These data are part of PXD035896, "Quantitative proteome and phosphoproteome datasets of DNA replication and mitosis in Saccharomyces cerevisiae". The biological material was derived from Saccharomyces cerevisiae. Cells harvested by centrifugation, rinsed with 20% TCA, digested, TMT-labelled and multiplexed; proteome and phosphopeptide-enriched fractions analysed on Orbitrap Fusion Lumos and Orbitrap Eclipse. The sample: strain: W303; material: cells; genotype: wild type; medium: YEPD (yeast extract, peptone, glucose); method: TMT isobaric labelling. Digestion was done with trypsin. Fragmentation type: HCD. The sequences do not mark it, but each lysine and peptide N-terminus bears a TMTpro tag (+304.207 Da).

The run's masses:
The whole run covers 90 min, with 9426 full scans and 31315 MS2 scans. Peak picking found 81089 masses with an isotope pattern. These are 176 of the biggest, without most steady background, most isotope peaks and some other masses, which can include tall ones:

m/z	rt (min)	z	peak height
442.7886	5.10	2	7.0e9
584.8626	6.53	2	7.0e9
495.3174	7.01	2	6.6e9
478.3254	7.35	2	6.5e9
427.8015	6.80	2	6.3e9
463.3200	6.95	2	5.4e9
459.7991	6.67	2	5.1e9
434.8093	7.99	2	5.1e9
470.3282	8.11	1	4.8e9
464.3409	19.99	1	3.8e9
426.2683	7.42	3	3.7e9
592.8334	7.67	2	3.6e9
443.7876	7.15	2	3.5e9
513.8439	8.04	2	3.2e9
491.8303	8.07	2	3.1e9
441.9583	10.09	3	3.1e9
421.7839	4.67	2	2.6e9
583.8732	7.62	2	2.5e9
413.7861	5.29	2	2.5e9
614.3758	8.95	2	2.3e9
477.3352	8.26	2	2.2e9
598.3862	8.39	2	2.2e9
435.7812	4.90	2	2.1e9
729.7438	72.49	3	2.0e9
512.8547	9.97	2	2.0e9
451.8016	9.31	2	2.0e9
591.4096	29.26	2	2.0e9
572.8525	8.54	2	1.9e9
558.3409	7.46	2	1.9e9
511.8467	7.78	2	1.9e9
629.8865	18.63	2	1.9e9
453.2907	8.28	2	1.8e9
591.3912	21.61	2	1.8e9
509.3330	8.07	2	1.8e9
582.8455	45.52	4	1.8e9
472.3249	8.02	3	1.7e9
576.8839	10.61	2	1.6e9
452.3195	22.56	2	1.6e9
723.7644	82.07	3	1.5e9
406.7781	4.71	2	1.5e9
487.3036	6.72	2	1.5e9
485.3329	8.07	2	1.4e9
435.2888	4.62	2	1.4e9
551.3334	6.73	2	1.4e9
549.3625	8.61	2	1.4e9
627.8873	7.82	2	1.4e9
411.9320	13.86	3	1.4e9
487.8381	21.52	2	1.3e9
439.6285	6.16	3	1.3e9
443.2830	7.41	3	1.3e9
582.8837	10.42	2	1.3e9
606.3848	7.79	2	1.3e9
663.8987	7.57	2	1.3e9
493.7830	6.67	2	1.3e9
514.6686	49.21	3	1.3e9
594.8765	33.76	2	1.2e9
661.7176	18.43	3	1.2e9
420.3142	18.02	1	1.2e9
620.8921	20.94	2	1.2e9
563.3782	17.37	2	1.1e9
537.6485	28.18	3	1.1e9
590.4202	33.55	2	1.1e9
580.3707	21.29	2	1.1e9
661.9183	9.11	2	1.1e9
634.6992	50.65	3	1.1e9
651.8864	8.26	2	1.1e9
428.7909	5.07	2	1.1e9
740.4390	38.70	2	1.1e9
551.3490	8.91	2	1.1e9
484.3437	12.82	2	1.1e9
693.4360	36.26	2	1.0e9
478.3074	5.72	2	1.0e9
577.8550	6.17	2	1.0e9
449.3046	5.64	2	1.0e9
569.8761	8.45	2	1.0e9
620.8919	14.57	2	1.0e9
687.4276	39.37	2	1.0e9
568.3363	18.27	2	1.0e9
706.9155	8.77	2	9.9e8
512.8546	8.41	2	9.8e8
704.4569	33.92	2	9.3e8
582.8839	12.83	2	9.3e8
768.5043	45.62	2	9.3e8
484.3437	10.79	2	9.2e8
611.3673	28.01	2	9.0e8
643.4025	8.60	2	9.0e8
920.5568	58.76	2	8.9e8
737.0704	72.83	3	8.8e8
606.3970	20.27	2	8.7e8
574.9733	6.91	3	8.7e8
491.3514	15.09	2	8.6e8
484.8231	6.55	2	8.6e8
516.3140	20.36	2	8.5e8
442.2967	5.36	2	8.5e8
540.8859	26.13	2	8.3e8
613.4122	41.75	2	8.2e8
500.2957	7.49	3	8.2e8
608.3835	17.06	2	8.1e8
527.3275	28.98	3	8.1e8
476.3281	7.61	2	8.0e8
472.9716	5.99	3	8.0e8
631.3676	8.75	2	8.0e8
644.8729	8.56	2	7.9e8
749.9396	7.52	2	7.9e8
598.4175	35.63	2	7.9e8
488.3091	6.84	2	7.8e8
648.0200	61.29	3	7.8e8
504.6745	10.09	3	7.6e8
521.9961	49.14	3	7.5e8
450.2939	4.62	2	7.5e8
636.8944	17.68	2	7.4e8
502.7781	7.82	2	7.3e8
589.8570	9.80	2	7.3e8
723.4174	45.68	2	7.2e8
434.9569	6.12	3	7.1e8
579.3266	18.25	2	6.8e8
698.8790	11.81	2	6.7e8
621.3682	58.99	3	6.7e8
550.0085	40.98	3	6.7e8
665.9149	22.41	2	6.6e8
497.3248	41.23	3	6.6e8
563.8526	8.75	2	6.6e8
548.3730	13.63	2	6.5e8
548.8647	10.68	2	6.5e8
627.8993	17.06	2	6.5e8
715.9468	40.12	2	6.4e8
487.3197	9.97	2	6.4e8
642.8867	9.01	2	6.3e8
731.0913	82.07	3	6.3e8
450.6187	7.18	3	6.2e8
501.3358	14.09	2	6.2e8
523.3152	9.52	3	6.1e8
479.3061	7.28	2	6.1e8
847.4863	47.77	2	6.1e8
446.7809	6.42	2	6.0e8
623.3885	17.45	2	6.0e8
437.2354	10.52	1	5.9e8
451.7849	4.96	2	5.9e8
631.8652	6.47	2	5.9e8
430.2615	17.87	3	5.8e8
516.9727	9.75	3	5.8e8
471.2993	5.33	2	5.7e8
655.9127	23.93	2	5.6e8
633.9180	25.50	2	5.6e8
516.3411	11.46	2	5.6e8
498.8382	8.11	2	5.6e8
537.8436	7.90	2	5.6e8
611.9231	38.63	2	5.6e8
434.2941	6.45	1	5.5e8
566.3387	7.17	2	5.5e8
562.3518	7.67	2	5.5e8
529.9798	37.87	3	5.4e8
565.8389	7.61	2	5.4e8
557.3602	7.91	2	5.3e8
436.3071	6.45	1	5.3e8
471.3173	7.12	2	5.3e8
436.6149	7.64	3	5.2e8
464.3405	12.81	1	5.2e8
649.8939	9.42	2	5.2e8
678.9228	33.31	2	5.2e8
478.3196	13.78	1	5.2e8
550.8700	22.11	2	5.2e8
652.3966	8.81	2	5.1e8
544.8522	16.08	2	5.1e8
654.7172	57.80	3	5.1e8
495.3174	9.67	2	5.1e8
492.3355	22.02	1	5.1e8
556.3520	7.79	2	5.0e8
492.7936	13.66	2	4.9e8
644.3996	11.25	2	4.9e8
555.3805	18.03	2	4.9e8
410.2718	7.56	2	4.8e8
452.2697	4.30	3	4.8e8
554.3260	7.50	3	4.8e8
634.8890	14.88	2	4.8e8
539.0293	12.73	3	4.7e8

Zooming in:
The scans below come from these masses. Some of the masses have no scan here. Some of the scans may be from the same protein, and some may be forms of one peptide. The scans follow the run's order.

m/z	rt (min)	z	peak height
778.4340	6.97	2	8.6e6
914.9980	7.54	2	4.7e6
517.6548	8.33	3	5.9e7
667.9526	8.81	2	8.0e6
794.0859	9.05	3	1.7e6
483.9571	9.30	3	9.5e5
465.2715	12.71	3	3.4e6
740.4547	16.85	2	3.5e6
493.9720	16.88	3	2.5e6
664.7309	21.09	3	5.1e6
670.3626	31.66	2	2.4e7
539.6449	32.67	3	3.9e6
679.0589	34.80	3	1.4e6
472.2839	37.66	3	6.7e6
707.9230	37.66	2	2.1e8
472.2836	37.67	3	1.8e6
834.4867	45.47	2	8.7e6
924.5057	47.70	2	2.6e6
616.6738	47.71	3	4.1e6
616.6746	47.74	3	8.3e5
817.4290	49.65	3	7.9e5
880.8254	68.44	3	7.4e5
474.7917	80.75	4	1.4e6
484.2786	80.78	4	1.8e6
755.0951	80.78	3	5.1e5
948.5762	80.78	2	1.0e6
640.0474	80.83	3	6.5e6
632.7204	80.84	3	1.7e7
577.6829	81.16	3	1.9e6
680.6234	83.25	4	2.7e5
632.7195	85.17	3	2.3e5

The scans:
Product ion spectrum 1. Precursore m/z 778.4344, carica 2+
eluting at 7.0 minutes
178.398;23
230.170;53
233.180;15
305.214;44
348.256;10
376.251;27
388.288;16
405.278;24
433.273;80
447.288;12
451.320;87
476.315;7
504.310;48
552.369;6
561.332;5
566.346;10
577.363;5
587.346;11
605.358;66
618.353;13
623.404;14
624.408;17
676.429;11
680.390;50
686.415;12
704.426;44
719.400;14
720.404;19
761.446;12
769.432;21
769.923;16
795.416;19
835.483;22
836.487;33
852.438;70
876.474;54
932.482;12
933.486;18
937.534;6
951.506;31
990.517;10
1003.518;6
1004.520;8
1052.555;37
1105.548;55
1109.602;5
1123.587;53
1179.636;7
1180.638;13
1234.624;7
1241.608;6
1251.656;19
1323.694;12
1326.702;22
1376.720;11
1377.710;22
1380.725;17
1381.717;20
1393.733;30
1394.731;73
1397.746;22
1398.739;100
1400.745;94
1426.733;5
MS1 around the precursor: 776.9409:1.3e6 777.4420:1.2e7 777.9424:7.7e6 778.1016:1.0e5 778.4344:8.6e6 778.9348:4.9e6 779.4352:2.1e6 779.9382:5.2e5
Peptide matches:
1) QATVGDNDK 99%
What each peak is: 305.21 = intact tag, 405.28 = a1, 433.27 = b1, 451.32 = y1, 476.32 = a2, 504.31 = b2, 566.35 = y2, 577.36 = a3, 587.35 = b3-H2O, 605.36 = b3, 676.43 = a4, 680.39 = y3, 686.42 = b4-H2O, 704.43 = b4, 761.45 = b5, 769.43 = parent-H2O++, 769.92 = parent-NH3++, 795.42 = y4, 852.44 = y5, 876.47 = b6, 951.51 = y6, 990.52 = b7, 1052.56 = y7, 1105.55 = b8, 1123.59 = y8

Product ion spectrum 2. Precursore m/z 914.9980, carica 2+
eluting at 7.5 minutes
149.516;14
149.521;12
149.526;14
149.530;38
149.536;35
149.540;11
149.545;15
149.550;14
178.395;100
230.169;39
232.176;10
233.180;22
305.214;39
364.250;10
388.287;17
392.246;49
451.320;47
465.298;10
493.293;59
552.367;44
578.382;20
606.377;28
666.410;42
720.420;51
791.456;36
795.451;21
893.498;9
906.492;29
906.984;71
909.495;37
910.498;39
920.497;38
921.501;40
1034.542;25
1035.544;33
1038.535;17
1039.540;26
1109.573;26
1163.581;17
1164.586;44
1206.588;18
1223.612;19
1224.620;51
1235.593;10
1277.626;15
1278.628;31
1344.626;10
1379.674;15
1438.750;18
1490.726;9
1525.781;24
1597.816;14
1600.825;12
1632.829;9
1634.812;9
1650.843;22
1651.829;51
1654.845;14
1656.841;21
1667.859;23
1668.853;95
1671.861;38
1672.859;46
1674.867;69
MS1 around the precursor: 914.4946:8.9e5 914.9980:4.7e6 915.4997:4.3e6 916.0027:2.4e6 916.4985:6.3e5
Peptide matches:
1) STINAENENTK 99%
What each peak is: 305.21 = intact tag, 364.25 = a1, 392.25 = b1, 451.32 = y1, 465.30 = a2, 493.29 = b2, 552.37 = y2, 578.38 = a3, 606.38 = b3, 666.41 = y3, 720.42 = b4, 791.46 = b5, 795.45 = y4, 909.50 = y5, 910.50 = y5 isotope, 920.50 = b6, 921.50 = b6 isotope, 1034.54 = b7, 1035.54 = b7 isotope, 1038.54 = y6, 1109.57 = y7, 1163.58 = b8, 1206.59 = y8-NH3, 1223.61 = y8, 1277.63 = b9

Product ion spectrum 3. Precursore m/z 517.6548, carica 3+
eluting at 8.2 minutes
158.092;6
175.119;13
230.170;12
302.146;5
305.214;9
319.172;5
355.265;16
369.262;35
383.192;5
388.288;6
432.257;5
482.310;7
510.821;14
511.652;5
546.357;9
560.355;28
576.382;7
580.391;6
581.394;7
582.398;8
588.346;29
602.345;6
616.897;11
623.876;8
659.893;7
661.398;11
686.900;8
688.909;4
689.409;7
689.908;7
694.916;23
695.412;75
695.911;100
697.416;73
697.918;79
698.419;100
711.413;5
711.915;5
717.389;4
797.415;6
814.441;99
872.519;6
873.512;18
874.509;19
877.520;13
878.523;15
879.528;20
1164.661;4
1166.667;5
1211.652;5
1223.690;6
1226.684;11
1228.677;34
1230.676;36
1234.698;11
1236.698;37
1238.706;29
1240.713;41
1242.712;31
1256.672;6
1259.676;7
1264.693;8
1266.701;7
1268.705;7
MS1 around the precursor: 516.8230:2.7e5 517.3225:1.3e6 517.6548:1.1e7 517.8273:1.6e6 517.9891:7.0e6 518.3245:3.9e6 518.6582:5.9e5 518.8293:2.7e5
Peptide matches:
1) KPEGVISGR 99%
What each peak is: 158.09 = y1-NH3, 175.12 = y1, 302.15 = y3-NH3, 305.21 = intact tag, 319.17 = y3, 369.26 = b1++, 383.19 = int PEGV, 432.26 = y4, 482.31 = b3++, 510.82 = b4++, 511.65 = parent-H2O+++, 560.36 = b5++, 588.35 = y6, 616.90 = b6++, 717.39 = y7, 797.42 = y8-NH3, 814.44 = y8

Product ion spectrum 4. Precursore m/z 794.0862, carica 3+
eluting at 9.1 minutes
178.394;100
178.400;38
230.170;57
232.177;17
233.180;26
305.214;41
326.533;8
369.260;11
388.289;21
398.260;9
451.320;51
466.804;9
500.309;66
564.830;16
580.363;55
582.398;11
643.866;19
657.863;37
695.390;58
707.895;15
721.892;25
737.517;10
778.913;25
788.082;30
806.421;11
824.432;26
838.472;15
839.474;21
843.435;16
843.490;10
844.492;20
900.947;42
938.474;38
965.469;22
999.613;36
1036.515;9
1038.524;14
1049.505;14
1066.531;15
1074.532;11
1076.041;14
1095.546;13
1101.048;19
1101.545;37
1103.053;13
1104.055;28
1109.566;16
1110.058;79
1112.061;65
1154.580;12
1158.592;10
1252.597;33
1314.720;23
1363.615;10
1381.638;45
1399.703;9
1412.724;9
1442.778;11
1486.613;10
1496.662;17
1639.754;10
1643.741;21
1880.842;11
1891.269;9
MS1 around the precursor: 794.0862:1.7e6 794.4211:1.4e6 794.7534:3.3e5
Peptide matches:
1) KFDEGEQNEDEK 99%
What each peak is: 305.21 = intact tag, 369.26 = b1++, 451.32 = y1, 500.31 = b3++, 564.83 = b4++, 580.36 = y2, 657.86 = b6++, 695.39 = y3, 721.89 = b7++, 737.52 = b1, 778.91 = b8++, 788.08 = parent-H2O+++, 806.42 = y4-H2O, 824.43 = y4, 843.44 = b9++, 900.95 = b10++, 938.47 = y5, 965.47 = b11++, 999.61 = b3, 1049.51 = y6-NH3, 1066.53 = y6, 1252.60 = y8, 1314.72 = b6, 1381.64 = y9, 1442.78 = b7, 1496.66 = y10, 1643.74 = y11

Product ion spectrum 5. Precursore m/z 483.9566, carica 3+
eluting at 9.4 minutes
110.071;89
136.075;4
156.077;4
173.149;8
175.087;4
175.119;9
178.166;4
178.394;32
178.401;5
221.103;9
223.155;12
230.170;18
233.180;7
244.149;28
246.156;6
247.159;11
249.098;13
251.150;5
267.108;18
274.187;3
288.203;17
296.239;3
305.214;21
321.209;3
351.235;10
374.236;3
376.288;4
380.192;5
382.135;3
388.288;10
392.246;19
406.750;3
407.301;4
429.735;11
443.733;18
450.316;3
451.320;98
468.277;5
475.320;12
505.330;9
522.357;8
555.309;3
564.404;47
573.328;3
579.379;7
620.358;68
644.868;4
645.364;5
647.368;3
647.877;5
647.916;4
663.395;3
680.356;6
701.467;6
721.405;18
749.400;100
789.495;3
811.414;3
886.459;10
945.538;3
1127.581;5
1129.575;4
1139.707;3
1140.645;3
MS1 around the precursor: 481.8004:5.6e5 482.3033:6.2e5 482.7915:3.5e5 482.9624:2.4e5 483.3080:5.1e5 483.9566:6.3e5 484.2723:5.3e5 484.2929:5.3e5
Peptide matches:
1) SIDEHIK 99%
What each peak is: 110.07 = H immonium, 223.16 = int HI-CO, 249.10 = int EH-H2O, 251.15 = int HI, 267.11 = int EH, 305.21 = intact tag, 351.24 = y3++, 380.19 = int EHI, 382.14 = int DEH, 392.25 = b1, 406.75 = y4-H2O++, 443.73 = b5++, 451.32 = y1, 505.33 = b2, 564.40 = y2, 620.36 = b3, 701.47 = y3, 721.41 = a4, 749.40 = b4, 886.46 = b5, 945.54 = y5

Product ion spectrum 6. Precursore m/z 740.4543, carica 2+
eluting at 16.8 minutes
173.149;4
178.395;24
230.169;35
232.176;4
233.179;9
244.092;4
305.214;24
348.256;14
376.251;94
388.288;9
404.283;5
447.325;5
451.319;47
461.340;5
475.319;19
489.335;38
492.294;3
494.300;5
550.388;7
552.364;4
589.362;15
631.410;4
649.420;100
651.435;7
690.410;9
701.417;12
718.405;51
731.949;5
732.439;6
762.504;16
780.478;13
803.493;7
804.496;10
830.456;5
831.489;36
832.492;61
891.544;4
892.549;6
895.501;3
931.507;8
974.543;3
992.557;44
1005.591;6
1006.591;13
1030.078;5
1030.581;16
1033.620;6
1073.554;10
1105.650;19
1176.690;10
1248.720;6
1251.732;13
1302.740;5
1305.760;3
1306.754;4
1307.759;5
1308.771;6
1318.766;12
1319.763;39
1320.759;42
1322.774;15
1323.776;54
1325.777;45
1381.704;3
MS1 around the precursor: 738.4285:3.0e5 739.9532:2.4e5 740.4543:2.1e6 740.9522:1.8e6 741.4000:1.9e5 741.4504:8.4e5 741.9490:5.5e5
Peptide matches:
1) AVNELPTK 99%
What each peak is: 305.21 = intact tag, 348.26 = a1, 376.25 = b1, 447.33 = a2, 451.32 = y1, 475.32 = b2, 552.36 = y2, 589.36 = b3, 631.41 = y3-H2O, 649.42 = y3, 690.41 = a4, 718.41 = b4, 762.50 = y4, 803.49 = a5, 831.49 = b5, 891.54 = y5, 1005.59 = y6

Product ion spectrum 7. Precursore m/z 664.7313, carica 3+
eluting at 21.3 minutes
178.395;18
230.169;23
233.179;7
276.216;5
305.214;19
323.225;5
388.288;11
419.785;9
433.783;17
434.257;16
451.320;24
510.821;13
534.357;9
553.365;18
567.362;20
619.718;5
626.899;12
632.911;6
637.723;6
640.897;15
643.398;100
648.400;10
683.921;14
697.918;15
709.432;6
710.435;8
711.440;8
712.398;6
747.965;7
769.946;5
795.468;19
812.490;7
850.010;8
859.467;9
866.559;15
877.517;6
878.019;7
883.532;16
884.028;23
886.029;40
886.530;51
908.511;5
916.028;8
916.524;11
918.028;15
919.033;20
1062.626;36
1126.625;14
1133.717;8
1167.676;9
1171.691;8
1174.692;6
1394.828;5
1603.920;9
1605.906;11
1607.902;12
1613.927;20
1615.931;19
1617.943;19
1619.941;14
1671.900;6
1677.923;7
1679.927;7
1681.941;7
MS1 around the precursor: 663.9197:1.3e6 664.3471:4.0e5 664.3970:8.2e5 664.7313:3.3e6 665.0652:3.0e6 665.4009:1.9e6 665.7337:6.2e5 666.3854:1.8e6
Peptide matches:
1) EKPGIFNM(+15.99)K 99%
What each peak is: 305.21 = intact tag, 433.78 = b2++, 434.26 = b1, 451.32 = y1, 510.82 = b4++, 534.36 = y2-CH4SO, 567.36 = b5++, 640.90 = b6++, 643.40 = parent-CH4SO+++, 648.40 = y3-CH4SO, 697.92 = b7++, 712.40 = y3, 795.47 = y4-CH4SO, 859.47 = y4, 866.56 = b2, 1062.63 = y7-CH4SO, 1126.63 = y7, 1133.72 = b5, 1394.83 = b7

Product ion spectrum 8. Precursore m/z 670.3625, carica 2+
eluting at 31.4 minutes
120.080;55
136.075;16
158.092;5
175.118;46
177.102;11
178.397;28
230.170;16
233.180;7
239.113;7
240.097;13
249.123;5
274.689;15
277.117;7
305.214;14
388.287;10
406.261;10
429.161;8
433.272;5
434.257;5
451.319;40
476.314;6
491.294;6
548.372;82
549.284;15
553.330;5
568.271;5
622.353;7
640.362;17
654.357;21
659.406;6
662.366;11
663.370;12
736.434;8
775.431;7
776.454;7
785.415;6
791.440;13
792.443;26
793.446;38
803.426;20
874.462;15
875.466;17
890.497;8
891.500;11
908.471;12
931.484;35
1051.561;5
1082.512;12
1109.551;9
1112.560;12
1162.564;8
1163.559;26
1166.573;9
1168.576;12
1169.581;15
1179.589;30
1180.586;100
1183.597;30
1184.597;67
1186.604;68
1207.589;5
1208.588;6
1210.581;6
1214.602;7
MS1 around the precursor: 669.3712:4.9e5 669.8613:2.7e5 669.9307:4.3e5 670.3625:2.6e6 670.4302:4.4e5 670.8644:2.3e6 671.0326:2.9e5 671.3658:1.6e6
Peptide matches: unassigned

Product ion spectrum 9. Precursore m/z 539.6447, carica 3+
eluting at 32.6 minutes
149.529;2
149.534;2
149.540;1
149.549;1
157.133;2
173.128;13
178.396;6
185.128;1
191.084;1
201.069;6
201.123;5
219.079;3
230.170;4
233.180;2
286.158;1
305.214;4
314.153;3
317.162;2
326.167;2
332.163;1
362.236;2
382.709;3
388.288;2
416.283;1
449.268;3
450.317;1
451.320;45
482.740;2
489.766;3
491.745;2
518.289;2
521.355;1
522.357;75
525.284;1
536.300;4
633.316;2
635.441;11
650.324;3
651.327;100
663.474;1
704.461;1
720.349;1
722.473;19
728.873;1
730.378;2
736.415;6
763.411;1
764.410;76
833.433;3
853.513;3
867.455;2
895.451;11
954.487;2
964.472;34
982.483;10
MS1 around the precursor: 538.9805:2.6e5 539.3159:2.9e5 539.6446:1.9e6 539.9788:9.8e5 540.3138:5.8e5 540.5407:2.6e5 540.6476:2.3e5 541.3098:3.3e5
Peptide matches:
1) GSSDLMSLAK 99%
What each peak is: 157.13 = int LA-CO, 173.13 = int SL-CO, 185.13 = int LA, 191.08 = int MS-CO, 201.07 = int MS-H2O, 201.12 = int SL, 219.08 = int MS, 305.21 = intact tag, 314.15 = int LMS-H2O, 332.16 = int LMS, 362.24 = b1, 449.27 = b2, 451.32 = y1, 518.29 = b3-H2O, 522.36 = y2, 536.30 = b3, 633.32 = b4-H2O, 635.44 = y3, 651.33 = b4, 704.46 = y4-H2O, 722.47 = y4, 736.42 = a5, 764.41 = b5, 853.51 = y5, 867.46 = a6, 895.45 = b6, 954.49 = a7, 964.47 = b7-H2O, 982.48 = b7

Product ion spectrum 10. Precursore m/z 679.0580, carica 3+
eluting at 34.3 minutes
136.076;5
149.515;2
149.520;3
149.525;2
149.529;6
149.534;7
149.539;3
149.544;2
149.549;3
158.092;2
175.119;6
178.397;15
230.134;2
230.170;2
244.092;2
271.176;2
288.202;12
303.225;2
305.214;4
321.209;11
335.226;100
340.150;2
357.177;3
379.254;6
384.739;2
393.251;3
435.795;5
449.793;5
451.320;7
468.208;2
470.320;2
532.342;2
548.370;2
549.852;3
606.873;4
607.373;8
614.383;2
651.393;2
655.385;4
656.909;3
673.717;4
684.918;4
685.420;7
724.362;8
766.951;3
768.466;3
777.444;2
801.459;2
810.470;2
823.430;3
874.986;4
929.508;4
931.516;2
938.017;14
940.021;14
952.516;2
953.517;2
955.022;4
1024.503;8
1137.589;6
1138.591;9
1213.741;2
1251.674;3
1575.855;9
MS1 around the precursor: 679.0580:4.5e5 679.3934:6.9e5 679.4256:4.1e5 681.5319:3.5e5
Peptide matches:
1) RPNLIISNVGYSELR 99%
What each peak is: 136.08 = Y immonium, 158.09 = y1-NH3, 175.12 = y1, 271.18 = y2-NH3, 288.20 = y2, 305.21 = intact tag, 384.74 = b4-NH3++, 393.25 = b4++, 449.79 = b5++, 549.85 = b7++, 606.87 = b8++, 655.39 = b3-NH3, 684.92 = b10++, 724.36 = y6, 768.47 = b4-NH3, 801.46 = b12-NH3++, 823.43 = y7, 1024.50 = y9, 1137.59 = y10

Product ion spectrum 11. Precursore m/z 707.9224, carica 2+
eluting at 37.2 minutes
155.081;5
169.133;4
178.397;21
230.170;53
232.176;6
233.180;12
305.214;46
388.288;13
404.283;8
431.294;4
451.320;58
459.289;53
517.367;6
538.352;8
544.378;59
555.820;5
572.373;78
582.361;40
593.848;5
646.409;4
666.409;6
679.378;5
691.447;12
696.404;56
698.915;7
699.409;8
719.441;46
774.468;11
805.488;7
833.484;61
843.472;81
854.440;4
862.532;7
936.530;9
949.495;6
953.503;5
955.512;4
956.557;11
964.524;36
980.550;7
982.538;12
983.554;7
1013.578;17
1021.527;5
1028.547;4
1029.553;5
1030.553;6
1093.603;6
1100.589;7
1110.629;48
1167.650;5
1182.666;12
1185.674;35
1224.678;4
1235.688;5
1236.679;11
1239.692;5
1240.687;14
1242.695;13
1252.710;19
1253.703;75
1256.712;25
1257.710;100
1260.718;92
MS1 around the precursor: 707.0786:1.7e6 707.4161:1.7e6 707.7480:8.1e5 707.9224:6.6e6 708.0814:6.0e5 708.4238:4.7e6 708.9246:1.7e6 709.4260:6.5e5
Peptide matches:
1) PGIFNMK 99%
What each peak is: 305.21 = intact tag, 431.29 = a2, 451.32 = y1, 459.29 = b2, 544.38 = a3, 572.37 = b3, 582.36 = y2, 679.38 = y3-NH3, 691.45 = a4, 696.40 = y3, 698.92 = parent-H2O++, 699.41 = parent-NH3++, 719.44 = b4, 805.49 = a5, 833.48 = b5, 843.47 = y4, 936.53 = a6, 956.56 = y5, 964.52 = b6, 1013.58 = y6

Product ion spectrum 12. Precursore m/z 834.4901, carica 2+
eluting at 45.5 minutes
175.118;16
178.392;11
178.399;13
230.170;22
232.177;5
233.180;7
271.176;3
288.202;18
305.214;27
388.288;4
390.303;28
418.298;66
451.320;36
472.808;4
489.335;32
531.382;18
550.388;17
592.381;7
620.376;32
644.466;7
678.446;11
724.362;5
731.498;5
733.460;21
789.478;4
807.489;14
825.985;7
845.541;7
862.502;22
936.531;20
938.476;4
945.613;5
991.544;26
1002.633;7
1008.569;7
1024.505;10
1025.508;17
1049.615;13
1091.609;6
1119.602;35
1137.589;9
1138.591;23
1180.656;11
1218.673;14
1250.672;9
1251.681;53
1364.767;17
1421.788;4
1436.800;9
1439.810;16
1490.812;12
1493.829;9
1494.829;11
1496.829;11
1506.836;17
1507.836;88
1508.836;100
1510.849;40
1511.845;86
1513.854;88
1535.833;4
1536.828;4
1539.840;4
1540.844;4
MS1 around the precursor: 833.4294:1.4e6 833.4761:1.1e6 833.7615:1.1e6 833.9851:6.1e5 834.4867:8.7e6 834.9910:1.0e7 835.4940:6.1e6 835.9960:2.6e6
Against scan 10, this peptide measures about 367.19 Da lighter. Recurring here: scan 10's y1, y2, y6, y9 and y10.
Peptide matches:
1) LIISNVGYSELR 99%
What each peak is: 175.12 = y1, 271.18 = y2-NH3, 288.20 = y2, 305.21 = intact tag, 390.30 = a1, 418.30 = b1, 531.38 = b2, 644.47 = b3, 724.36 = y6, 731.50 = b4, 845.54 = b5, 1024.51 = y9, 1137.59 = y10, 1250.67 = y11

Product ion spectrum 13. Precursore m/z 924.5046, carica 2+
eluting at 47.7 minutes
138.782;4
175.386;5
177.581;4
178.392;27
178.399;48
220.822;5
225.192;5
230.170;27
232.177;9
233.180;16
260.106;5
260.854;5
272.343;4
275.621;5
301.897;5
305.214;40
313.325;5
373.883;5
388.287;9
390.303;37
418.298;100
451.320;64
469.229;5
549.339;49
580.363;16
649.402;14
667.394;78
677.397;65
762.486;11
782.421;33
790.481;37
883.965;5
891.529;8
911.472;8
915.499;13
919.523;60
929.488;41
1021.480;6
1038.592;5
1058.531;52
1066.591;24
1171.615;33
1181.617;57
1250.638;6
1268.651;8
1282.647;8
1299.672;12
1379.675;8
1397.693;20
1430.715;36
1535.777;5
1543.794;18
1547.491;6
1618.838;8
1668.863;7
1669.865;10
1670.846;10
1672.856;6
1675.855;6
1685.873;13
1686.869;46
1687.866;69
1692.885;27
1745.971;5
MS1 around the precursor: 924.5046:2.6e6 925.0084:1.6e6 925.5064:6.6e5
Peptide matches:
1) IMQLEFDSEK 99%
What each peak is: 260.11 = int MQ, 305.21 = intact tag, 390.30 = a1, 418.30 = b1, 451.32 = y1, 549.34 = b2, 580.36 = y2, 649.40 = a3, 667.39 = y3, 677.40 = b3, 762.49 = a4, 782.42 = y4, 790.48 = b4, 891.53 = a5, 911.47 = y5-H2O, 915.50 = parent-H2O++, 919.52 = b5, 929.49 = y5, 1038.59 = a6, 1058.53 = y6, 1066.59 = b6, 1171.62 = y7, 1181.62 = b7, 1250.64 = b8-H2O, 1268.65 = b8, 1282.65 = y8-NH3, 1299.67 = y8, 1379.68 = b9-H2O, 1397.69 = b9, 1430.72 = y9

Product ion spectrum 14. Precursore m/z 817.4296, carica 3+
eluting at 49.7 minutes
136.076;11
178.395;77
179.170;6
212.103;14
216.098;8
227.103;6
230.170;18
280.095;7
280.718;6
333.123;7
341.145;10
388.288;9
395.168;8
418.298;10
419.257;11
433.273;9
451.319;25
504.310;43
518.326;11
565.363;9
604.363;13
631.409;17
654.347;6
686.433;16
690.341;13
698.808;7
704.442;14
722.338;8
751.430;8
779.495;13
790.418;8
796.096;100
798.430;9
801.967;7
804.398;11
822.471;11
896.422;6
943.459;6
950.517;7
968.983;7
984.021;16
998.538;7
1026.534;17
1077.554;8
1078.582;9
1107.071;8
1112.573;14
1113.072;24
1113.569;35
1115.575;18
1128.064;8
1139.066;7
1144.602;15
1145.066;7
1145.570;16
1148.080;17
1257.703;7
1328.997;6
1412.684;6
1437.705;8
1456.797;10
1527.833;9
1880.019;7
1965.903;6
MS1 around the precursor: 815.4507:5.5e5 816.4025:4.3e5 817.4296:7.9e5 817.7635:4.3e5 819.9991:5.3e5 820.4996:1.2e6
Peptide matches:
1) DEM(+15.99)NIAAQLDIDTLNK with a sodium ion in place of a proton (+21.982 Da) (unlocalised) 40%
2) anything else 60%
What each peak is: 451.32 = y1, 504.31 = y6++, 565.36 = y2, 779.50 = y4, 796.10 = parent-CH4SO+++, 1144.60 = y7, 1257.70 = y8, 1456.80 = y10, 1527.83 = y11

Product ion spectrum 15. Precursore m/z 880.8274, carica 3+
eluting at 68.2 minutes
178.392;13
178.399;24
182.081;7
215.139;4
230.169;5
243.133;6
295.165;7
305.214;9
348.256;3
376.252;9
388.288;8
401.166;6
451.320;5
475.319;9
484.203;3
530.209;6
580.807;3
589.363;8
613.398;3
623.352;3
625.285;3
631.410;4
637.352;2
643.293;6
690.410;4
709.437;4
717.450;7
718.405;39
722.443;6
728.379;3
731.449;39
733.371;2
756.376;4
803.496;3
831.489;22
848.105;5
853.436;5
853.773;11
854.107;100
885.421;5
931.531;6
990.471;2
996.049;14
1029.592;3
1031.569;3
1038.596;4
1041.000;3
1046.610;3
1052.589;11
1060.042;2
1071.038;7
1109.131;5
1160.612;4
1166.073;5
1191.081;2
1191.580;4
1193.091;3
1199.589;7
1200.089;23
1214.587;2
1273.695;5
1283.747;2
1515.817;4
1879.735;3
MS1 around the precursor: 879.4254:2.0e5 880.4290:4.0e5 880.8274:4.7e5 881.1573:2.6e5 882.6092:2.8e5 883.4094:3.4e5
Compared with scan 6, the neutral mass is about 1160.57 Da heavier. The peaks in common include scan 6's b1, b2, b3, b4 and b5.
Peptide matches:
1) AVNELPTKPSTDELLELY 99%
What each peak is: 182.08 = y1, 295.17 = y2, 305.21 = intact tag, 348.26 = a1, 376.25 = b1, 401.17 = int PSTD, 475.32 = b2, 530.21 = int PSTDE, 589.36 = b3, 613.40 = int PTK-H2O, 631.41 = int PTK, 643.29 = int PSTDEL, 690.41 = a4, 718.41 = b4, 722.44 = b8-H2O++, 731.45 = b8++, 803.50 = a5, 831.49 = b5, 931.53 = b12++, 996.05 = b13++, 1029.59 = b7, 1052.59 = b14++, 1109.13 = b15++

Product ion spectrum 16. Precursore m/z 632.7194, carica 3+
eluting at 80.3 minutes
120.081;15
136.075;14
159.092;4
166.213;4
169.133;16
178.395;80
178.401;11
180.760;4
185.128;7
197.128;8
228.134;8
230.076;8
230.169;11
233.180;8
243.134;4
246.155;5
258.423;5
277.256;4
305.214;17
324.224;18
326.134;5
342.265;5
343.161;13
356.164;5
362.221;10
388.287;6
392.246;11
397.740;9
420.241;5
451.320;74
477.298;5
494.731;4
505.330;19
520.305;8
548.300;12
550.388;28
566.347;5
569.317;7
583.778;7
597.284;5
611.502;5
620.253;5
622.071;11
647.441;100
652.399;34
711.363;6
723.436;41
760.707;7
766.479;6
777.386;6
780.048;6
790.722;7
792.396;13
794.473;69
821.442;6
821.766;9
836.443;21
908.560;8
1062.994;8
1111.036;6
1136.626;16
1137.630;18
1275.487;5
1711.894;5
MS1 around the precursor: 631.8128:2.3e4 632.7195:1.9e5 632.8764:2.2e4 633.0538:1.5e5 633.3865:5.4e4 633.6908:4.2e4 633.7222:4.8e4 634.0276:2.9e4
Peptide matches:
1) SLFAALNDLPVK 99%
What each peak is: 120.08 = F immonium, 169.13 = int PV-CO, 185.13 = int AL, 197.13 = int PV, 228.13 = int LN, 230.08 = int ND, 305.21 = intact tag, 324.22 = y3++, 343.16 = int LND, 392.25 = b1, 451.32 = y1, 505.33 = b2, 550.39 = y2, 647.44 = y3, 652.40 = b3, 723.44 = b4, 766.48 = a5, 794.47 = b5, 1136.63 = b8, 1137.63 = b8 isotope

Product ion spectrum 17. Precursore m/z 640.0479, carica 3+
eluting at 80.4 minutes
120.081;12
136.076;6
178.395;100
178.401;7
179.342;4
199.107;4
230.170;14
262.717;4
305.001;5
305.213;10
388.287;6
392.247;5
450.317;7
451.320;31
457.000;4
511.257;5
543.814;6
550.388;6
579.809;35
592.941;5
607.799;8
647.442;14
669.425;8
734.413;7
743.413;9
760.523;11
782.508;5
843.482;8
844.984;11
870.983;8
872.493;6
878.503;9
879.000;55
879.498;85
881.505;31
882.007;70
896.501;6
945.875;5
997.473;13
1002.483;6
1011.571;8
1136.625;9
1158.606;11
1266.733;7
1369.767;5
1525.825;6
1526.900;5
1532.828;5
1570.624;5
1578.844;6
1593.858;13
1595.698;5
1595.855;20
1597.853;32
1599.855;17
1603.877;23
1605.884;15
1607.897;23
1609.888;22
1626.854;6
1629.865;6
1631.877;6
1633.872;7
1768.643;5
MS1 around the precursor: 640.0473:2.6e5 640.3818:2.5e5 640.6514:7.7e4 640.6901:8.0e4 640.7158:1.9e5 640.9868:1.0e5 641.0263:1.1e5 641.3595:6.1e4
Peptide matches:
1) SLFAALNDLPVK plus a sodium ion in place of a proton (+21.982 Da), site not determined 40%
2) anything else 60%
What each peak is: 120.08 = F immonium, 305.21 = intact tag, 392.25 = b1, 451.32 = y1, 550.39 = y2, 647.44 = y3, 760.52 = y4, 1011.57 = y6, 1158.61 = b8, 1266.73 = y9, 1526.90 = y11

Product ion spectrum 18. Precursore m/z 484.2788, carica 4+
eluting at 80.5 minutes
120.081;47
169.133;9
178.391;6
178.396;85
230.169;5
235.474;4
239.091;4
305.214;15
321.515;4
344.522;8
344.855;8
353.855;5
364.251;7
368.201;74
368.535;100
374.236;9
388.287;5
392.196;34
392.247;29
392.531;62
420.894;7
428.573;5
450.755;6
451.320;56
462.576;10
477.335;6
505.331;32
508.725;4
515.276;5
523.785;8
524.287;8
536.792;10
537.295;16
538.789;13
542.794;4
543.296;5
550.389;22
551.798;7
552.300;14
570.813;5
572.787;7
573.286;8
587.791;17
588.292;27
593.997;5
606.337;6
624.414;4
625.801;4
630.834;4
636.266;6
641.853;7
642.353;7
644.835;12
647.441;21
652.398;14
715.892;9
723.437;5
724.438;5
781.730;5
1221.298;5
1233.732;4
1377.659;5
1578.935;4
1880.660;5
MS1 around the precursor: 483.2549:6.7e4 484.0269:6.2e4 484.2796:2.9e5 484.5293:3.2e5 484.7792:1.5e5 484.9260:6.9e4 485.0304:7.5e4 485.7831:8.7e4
Against scan 16, the neutral mass is about 37.95 Da heavier. Shared peaks include that scan's b1, b2, b3, b4, y1, y2 and y3.
Peptide matches:
1) SLFAALNDLPVK with a calcium ion in place of two protons (+37.947 Da) (unlocalised) 90%
What each peak is: 120.08 = F immonium, 305.21 = intact tag, 364.25 = a1, 392.25 = b1, 451.32 = y1, 477.34 = a2, 505.33 = b2, 550.39 = y2, 570.81 = y7++, 606.34 = y8++, 641.85 = y9++, 642.35 = y9++ isotope, 647.44 = y3, 652.40 = b3, 723.44 = b4

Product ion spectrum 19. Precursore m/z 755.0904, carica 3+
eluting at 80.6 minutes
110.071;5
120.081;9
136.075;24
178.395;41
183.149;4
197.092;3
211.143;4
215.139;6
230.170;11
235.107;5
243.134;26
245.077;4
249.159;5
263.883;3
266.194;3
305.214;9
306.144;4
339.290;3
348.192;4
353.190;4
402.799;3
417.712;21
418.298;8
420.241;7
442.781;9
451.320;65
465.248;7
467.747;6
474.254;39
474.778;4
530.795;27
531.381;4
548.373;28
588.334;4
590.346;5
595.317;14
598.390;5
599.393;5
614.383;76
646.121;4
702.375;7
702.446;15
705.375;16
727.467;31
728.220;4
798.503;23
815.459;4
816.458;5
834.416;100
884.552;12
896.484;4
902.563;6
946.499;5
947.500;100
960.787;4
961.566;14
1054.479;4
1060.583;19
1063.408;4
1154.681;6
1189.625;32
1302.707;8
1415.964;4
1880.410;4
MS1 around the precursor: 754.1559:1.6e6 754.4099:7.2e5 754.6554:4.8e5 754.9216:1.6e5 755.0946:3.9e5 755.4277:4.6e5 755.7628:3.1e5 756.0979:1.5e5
Peptide matches:
1) PSTDELLELYALYK 90%
What each peak is: 136.08 = Y immonium, 215.14 = int EL-CO, 235.11 = int YA, 243.13 = int EL, 245.08 = int DE, 305.21 = intact tag, 348.19 = int LYA, 451.32 = y1, 590.35 = b3, 614.38 = y2, 705.38 = b4, 727.47 = y3, 798.50 = y4, 834.42 = b5, 947.50 = b6, 961.57 = y5, 1060.58 = b7, 1189.63 = b8, 1302.71 = b9

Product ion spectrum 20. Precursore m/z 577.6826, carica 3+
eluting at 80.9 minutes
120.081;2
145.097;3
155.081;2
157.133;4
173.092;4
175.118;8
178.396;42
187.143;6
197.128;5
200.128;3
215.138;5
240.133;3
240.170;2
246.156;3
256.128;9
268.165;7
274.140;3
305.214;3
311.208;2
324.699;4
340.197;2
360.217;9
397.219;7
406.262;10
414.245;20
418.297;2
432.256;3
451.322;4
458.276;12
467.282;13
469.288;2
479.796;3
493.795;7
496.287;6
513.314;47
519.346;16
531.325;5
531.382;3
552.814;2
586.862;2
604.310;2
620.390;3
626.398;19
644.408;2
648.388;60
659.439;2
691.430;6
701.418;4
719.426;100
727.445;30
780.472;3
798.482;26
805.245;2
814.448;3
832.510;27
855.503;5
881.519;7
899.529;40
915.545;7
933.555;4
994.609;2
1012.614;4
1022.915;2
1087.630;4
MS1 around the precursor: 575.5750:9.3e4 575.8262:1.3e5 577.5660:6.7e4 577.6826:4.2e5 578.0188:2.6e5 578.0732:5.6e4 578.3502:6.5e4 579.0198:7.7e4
Peptide matches:
1) TLEAITATLVGT(-18.01)VR 85%
2) anything else 15%
What each peak is: 145.10 = int TA-CO, 155.08 = int TA-H2O, 173.09 = int TA, 175.12 = y1, 187.14 = int IT-CO, 197.13 = int IT-H2O, 215.14 = int IT, 240.13 = int VGT(-18.01), 256.13 = int TAT-H2O, 274.14 = int TAT, 305.21 = intact tag, 340.20 = y3-NH3, 397.22 = y4-NH3, 406.26 = b1, 414.25 = y4, 496.29 = y5-NH3, 513.31 = y5, 519.35 = b2, 620.39 = a3, 626.40 = y6, 648.39 = b3, 691.43 = a4, 701.42 = b4-H2O, 719.43 = b4, 727.45 = y7, 780.47 = y8-H2O, 798.48 = y8, 832.51 = b5, 881.52 = y9-H2O, 899.53 = y9, 915.55 = b6-H2O, 933.56 = b6, 994.61 = y10-H2O, 1012.61 = y10, 1087.63 = b8-H2O

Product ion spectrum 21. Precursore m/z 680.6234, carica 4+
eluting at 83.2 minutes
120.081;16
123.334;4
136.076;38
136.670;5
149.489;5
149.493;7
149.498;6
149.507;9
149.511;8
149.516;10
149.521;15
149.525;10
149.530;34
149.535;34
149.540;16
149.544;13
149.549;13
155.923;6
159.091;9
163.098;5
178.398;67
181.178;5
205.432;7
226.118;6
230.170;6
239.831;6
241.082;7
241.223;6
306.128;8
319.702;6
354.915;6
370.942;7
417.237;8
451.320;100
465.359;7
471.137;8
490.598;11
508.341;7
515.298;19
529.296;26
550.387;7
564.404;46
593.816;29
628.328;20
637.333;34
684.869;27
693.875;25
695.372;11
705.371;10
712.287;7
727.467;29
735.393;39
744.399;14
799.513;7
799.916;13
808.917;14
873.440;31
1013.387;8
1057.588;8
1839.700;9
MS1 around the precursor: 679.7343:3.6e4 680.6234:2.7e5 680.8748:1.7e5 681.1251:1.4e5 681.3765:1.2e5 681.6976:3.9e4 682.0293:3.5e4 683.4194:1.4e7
Peptide matches: none found

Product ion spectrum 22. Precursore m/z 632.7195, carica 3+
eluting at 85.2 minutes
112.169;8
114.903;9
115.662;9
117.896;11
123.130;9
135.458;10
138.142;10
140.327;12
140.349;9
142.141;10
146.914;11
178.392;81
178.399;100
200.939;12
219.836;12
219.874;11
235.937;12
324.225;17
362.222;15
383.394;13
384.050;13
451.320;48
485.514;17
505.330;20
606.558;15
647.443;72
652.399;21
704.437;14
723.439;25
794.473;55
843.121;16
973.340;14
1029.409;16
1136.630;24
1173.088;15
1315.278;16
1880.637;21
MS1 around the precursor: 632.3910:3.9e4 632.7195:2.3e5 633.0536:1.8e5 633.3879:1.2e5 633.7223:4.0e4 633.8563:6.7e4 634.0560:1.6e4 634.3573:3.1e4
Same precursor as scan 16, but 5 min later. Shared peaks include scan 16's b2, b3, b4, b5, b8, y1, y3 and y3++.
Peptide matches:
1) SLFAALNDLPVK 99%
What each peak is: 324.23 = y3++, 451.32 = y1, 505.33 = b2, 647.44 = y3, 652.40 = b3, 723.44 = b4, 794.47 = b5, 1136.63 = b8

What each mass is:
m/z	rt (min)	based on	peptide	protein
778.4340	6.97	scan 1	QATVGDNDK	ACB1
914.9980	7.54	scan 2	STINAENENTK	SPN1
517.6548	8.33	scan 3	KPEGVISGR	MPP6
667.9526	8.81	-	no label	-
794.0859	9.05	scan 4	KFDEGEQNEDEK	MPP6
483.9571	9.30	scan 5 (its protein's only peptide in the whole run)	SIDEHIK	EXG1 (rests on one peptide)
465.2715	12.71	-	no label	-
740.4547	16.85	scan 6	AVNELPTK	ACB1
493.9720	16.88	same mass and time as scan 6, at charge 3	AVNELPTK	ACB1
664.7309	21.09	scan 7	EKPGIFNM(+15.99)K	ACB1
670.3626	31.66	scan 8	no label	-
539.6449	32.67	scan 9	GSSDLMSLAK	CWC24
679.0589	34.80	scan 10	RPNLIISNVGYSELR	MPP6
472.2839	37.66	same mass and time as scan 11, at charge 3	PGIFNMK	ACB1
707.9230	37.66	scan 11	PGIFNMK	ACB1
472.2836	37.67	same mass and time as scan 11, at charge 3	PGIFNMK	ACB1
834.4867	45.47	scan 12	LIISNVGYSELR	MPP6
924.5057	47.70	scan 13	IMQLEFDSEK	SPN1
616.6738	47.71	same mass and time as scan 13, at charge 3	IMQLEFDSEK	SPN1
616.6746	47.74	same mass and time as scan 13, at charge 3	IMQLEFDSEK	SPN1
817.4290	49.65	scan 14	DEM(+15.99)NIAAQLDIDTLNK with a sodium ion in place of a proton (+21.982 Da) (unlocalised) (only a guess)	SPN1, if the peptide is right
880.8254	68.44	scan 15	AVNELPTKPSTDELLELY	ACB1
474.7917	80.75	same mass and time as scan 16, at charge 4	SLFAALNDLPVK	SPN1
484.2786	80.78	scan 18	SLFAALNDLPVK + a calcium ion in place of two protons (+37.947 Da) (site open)	SPN1
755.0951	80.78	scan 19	PSTDELLELYALYK	ACB1
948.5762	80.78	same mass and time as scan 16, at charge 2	SLFAALNDLPVK	SPN1
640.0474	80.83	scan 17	SLFAALNDLPVK with a sodium ion in place of a proton (+21.982 Da); the site is not settled (only a guess)	SPN1, if the peptide is right
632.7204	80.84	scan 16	SLFAALNDLPVK	SPN1
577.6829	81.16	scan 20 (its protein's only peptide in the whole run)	TLEAITATLVGT(-18.01)VR	CSL4 (rests on one peptide)
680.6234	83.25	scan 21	no label	-
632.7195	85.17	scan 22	SLFAALNDLPVK	SPN1

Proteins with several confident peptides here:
- Scans 1, 6, 7, 11, 15 and 19: 6 peptides of Acyl-CoA-binding protein (ACB1, P31787). These scans cover residues 12-51 of its 87 residues.
- Scans 2, 13, 16, 18 and 22: 3 peptides of Transcription factor SPN1 (SPN1, Q06505). These scans cover residues 26-36, 241-252 and 305-314 of its 410 residues. Scans 14 and 17 may belong here too.
- Scans 3, 4, 10 and 12: 4 peptides of M-phase phosphoprotein 6 homolog (MPP6, P53725). These scans cover residues 89-112 and 128-139 of its 186 residues.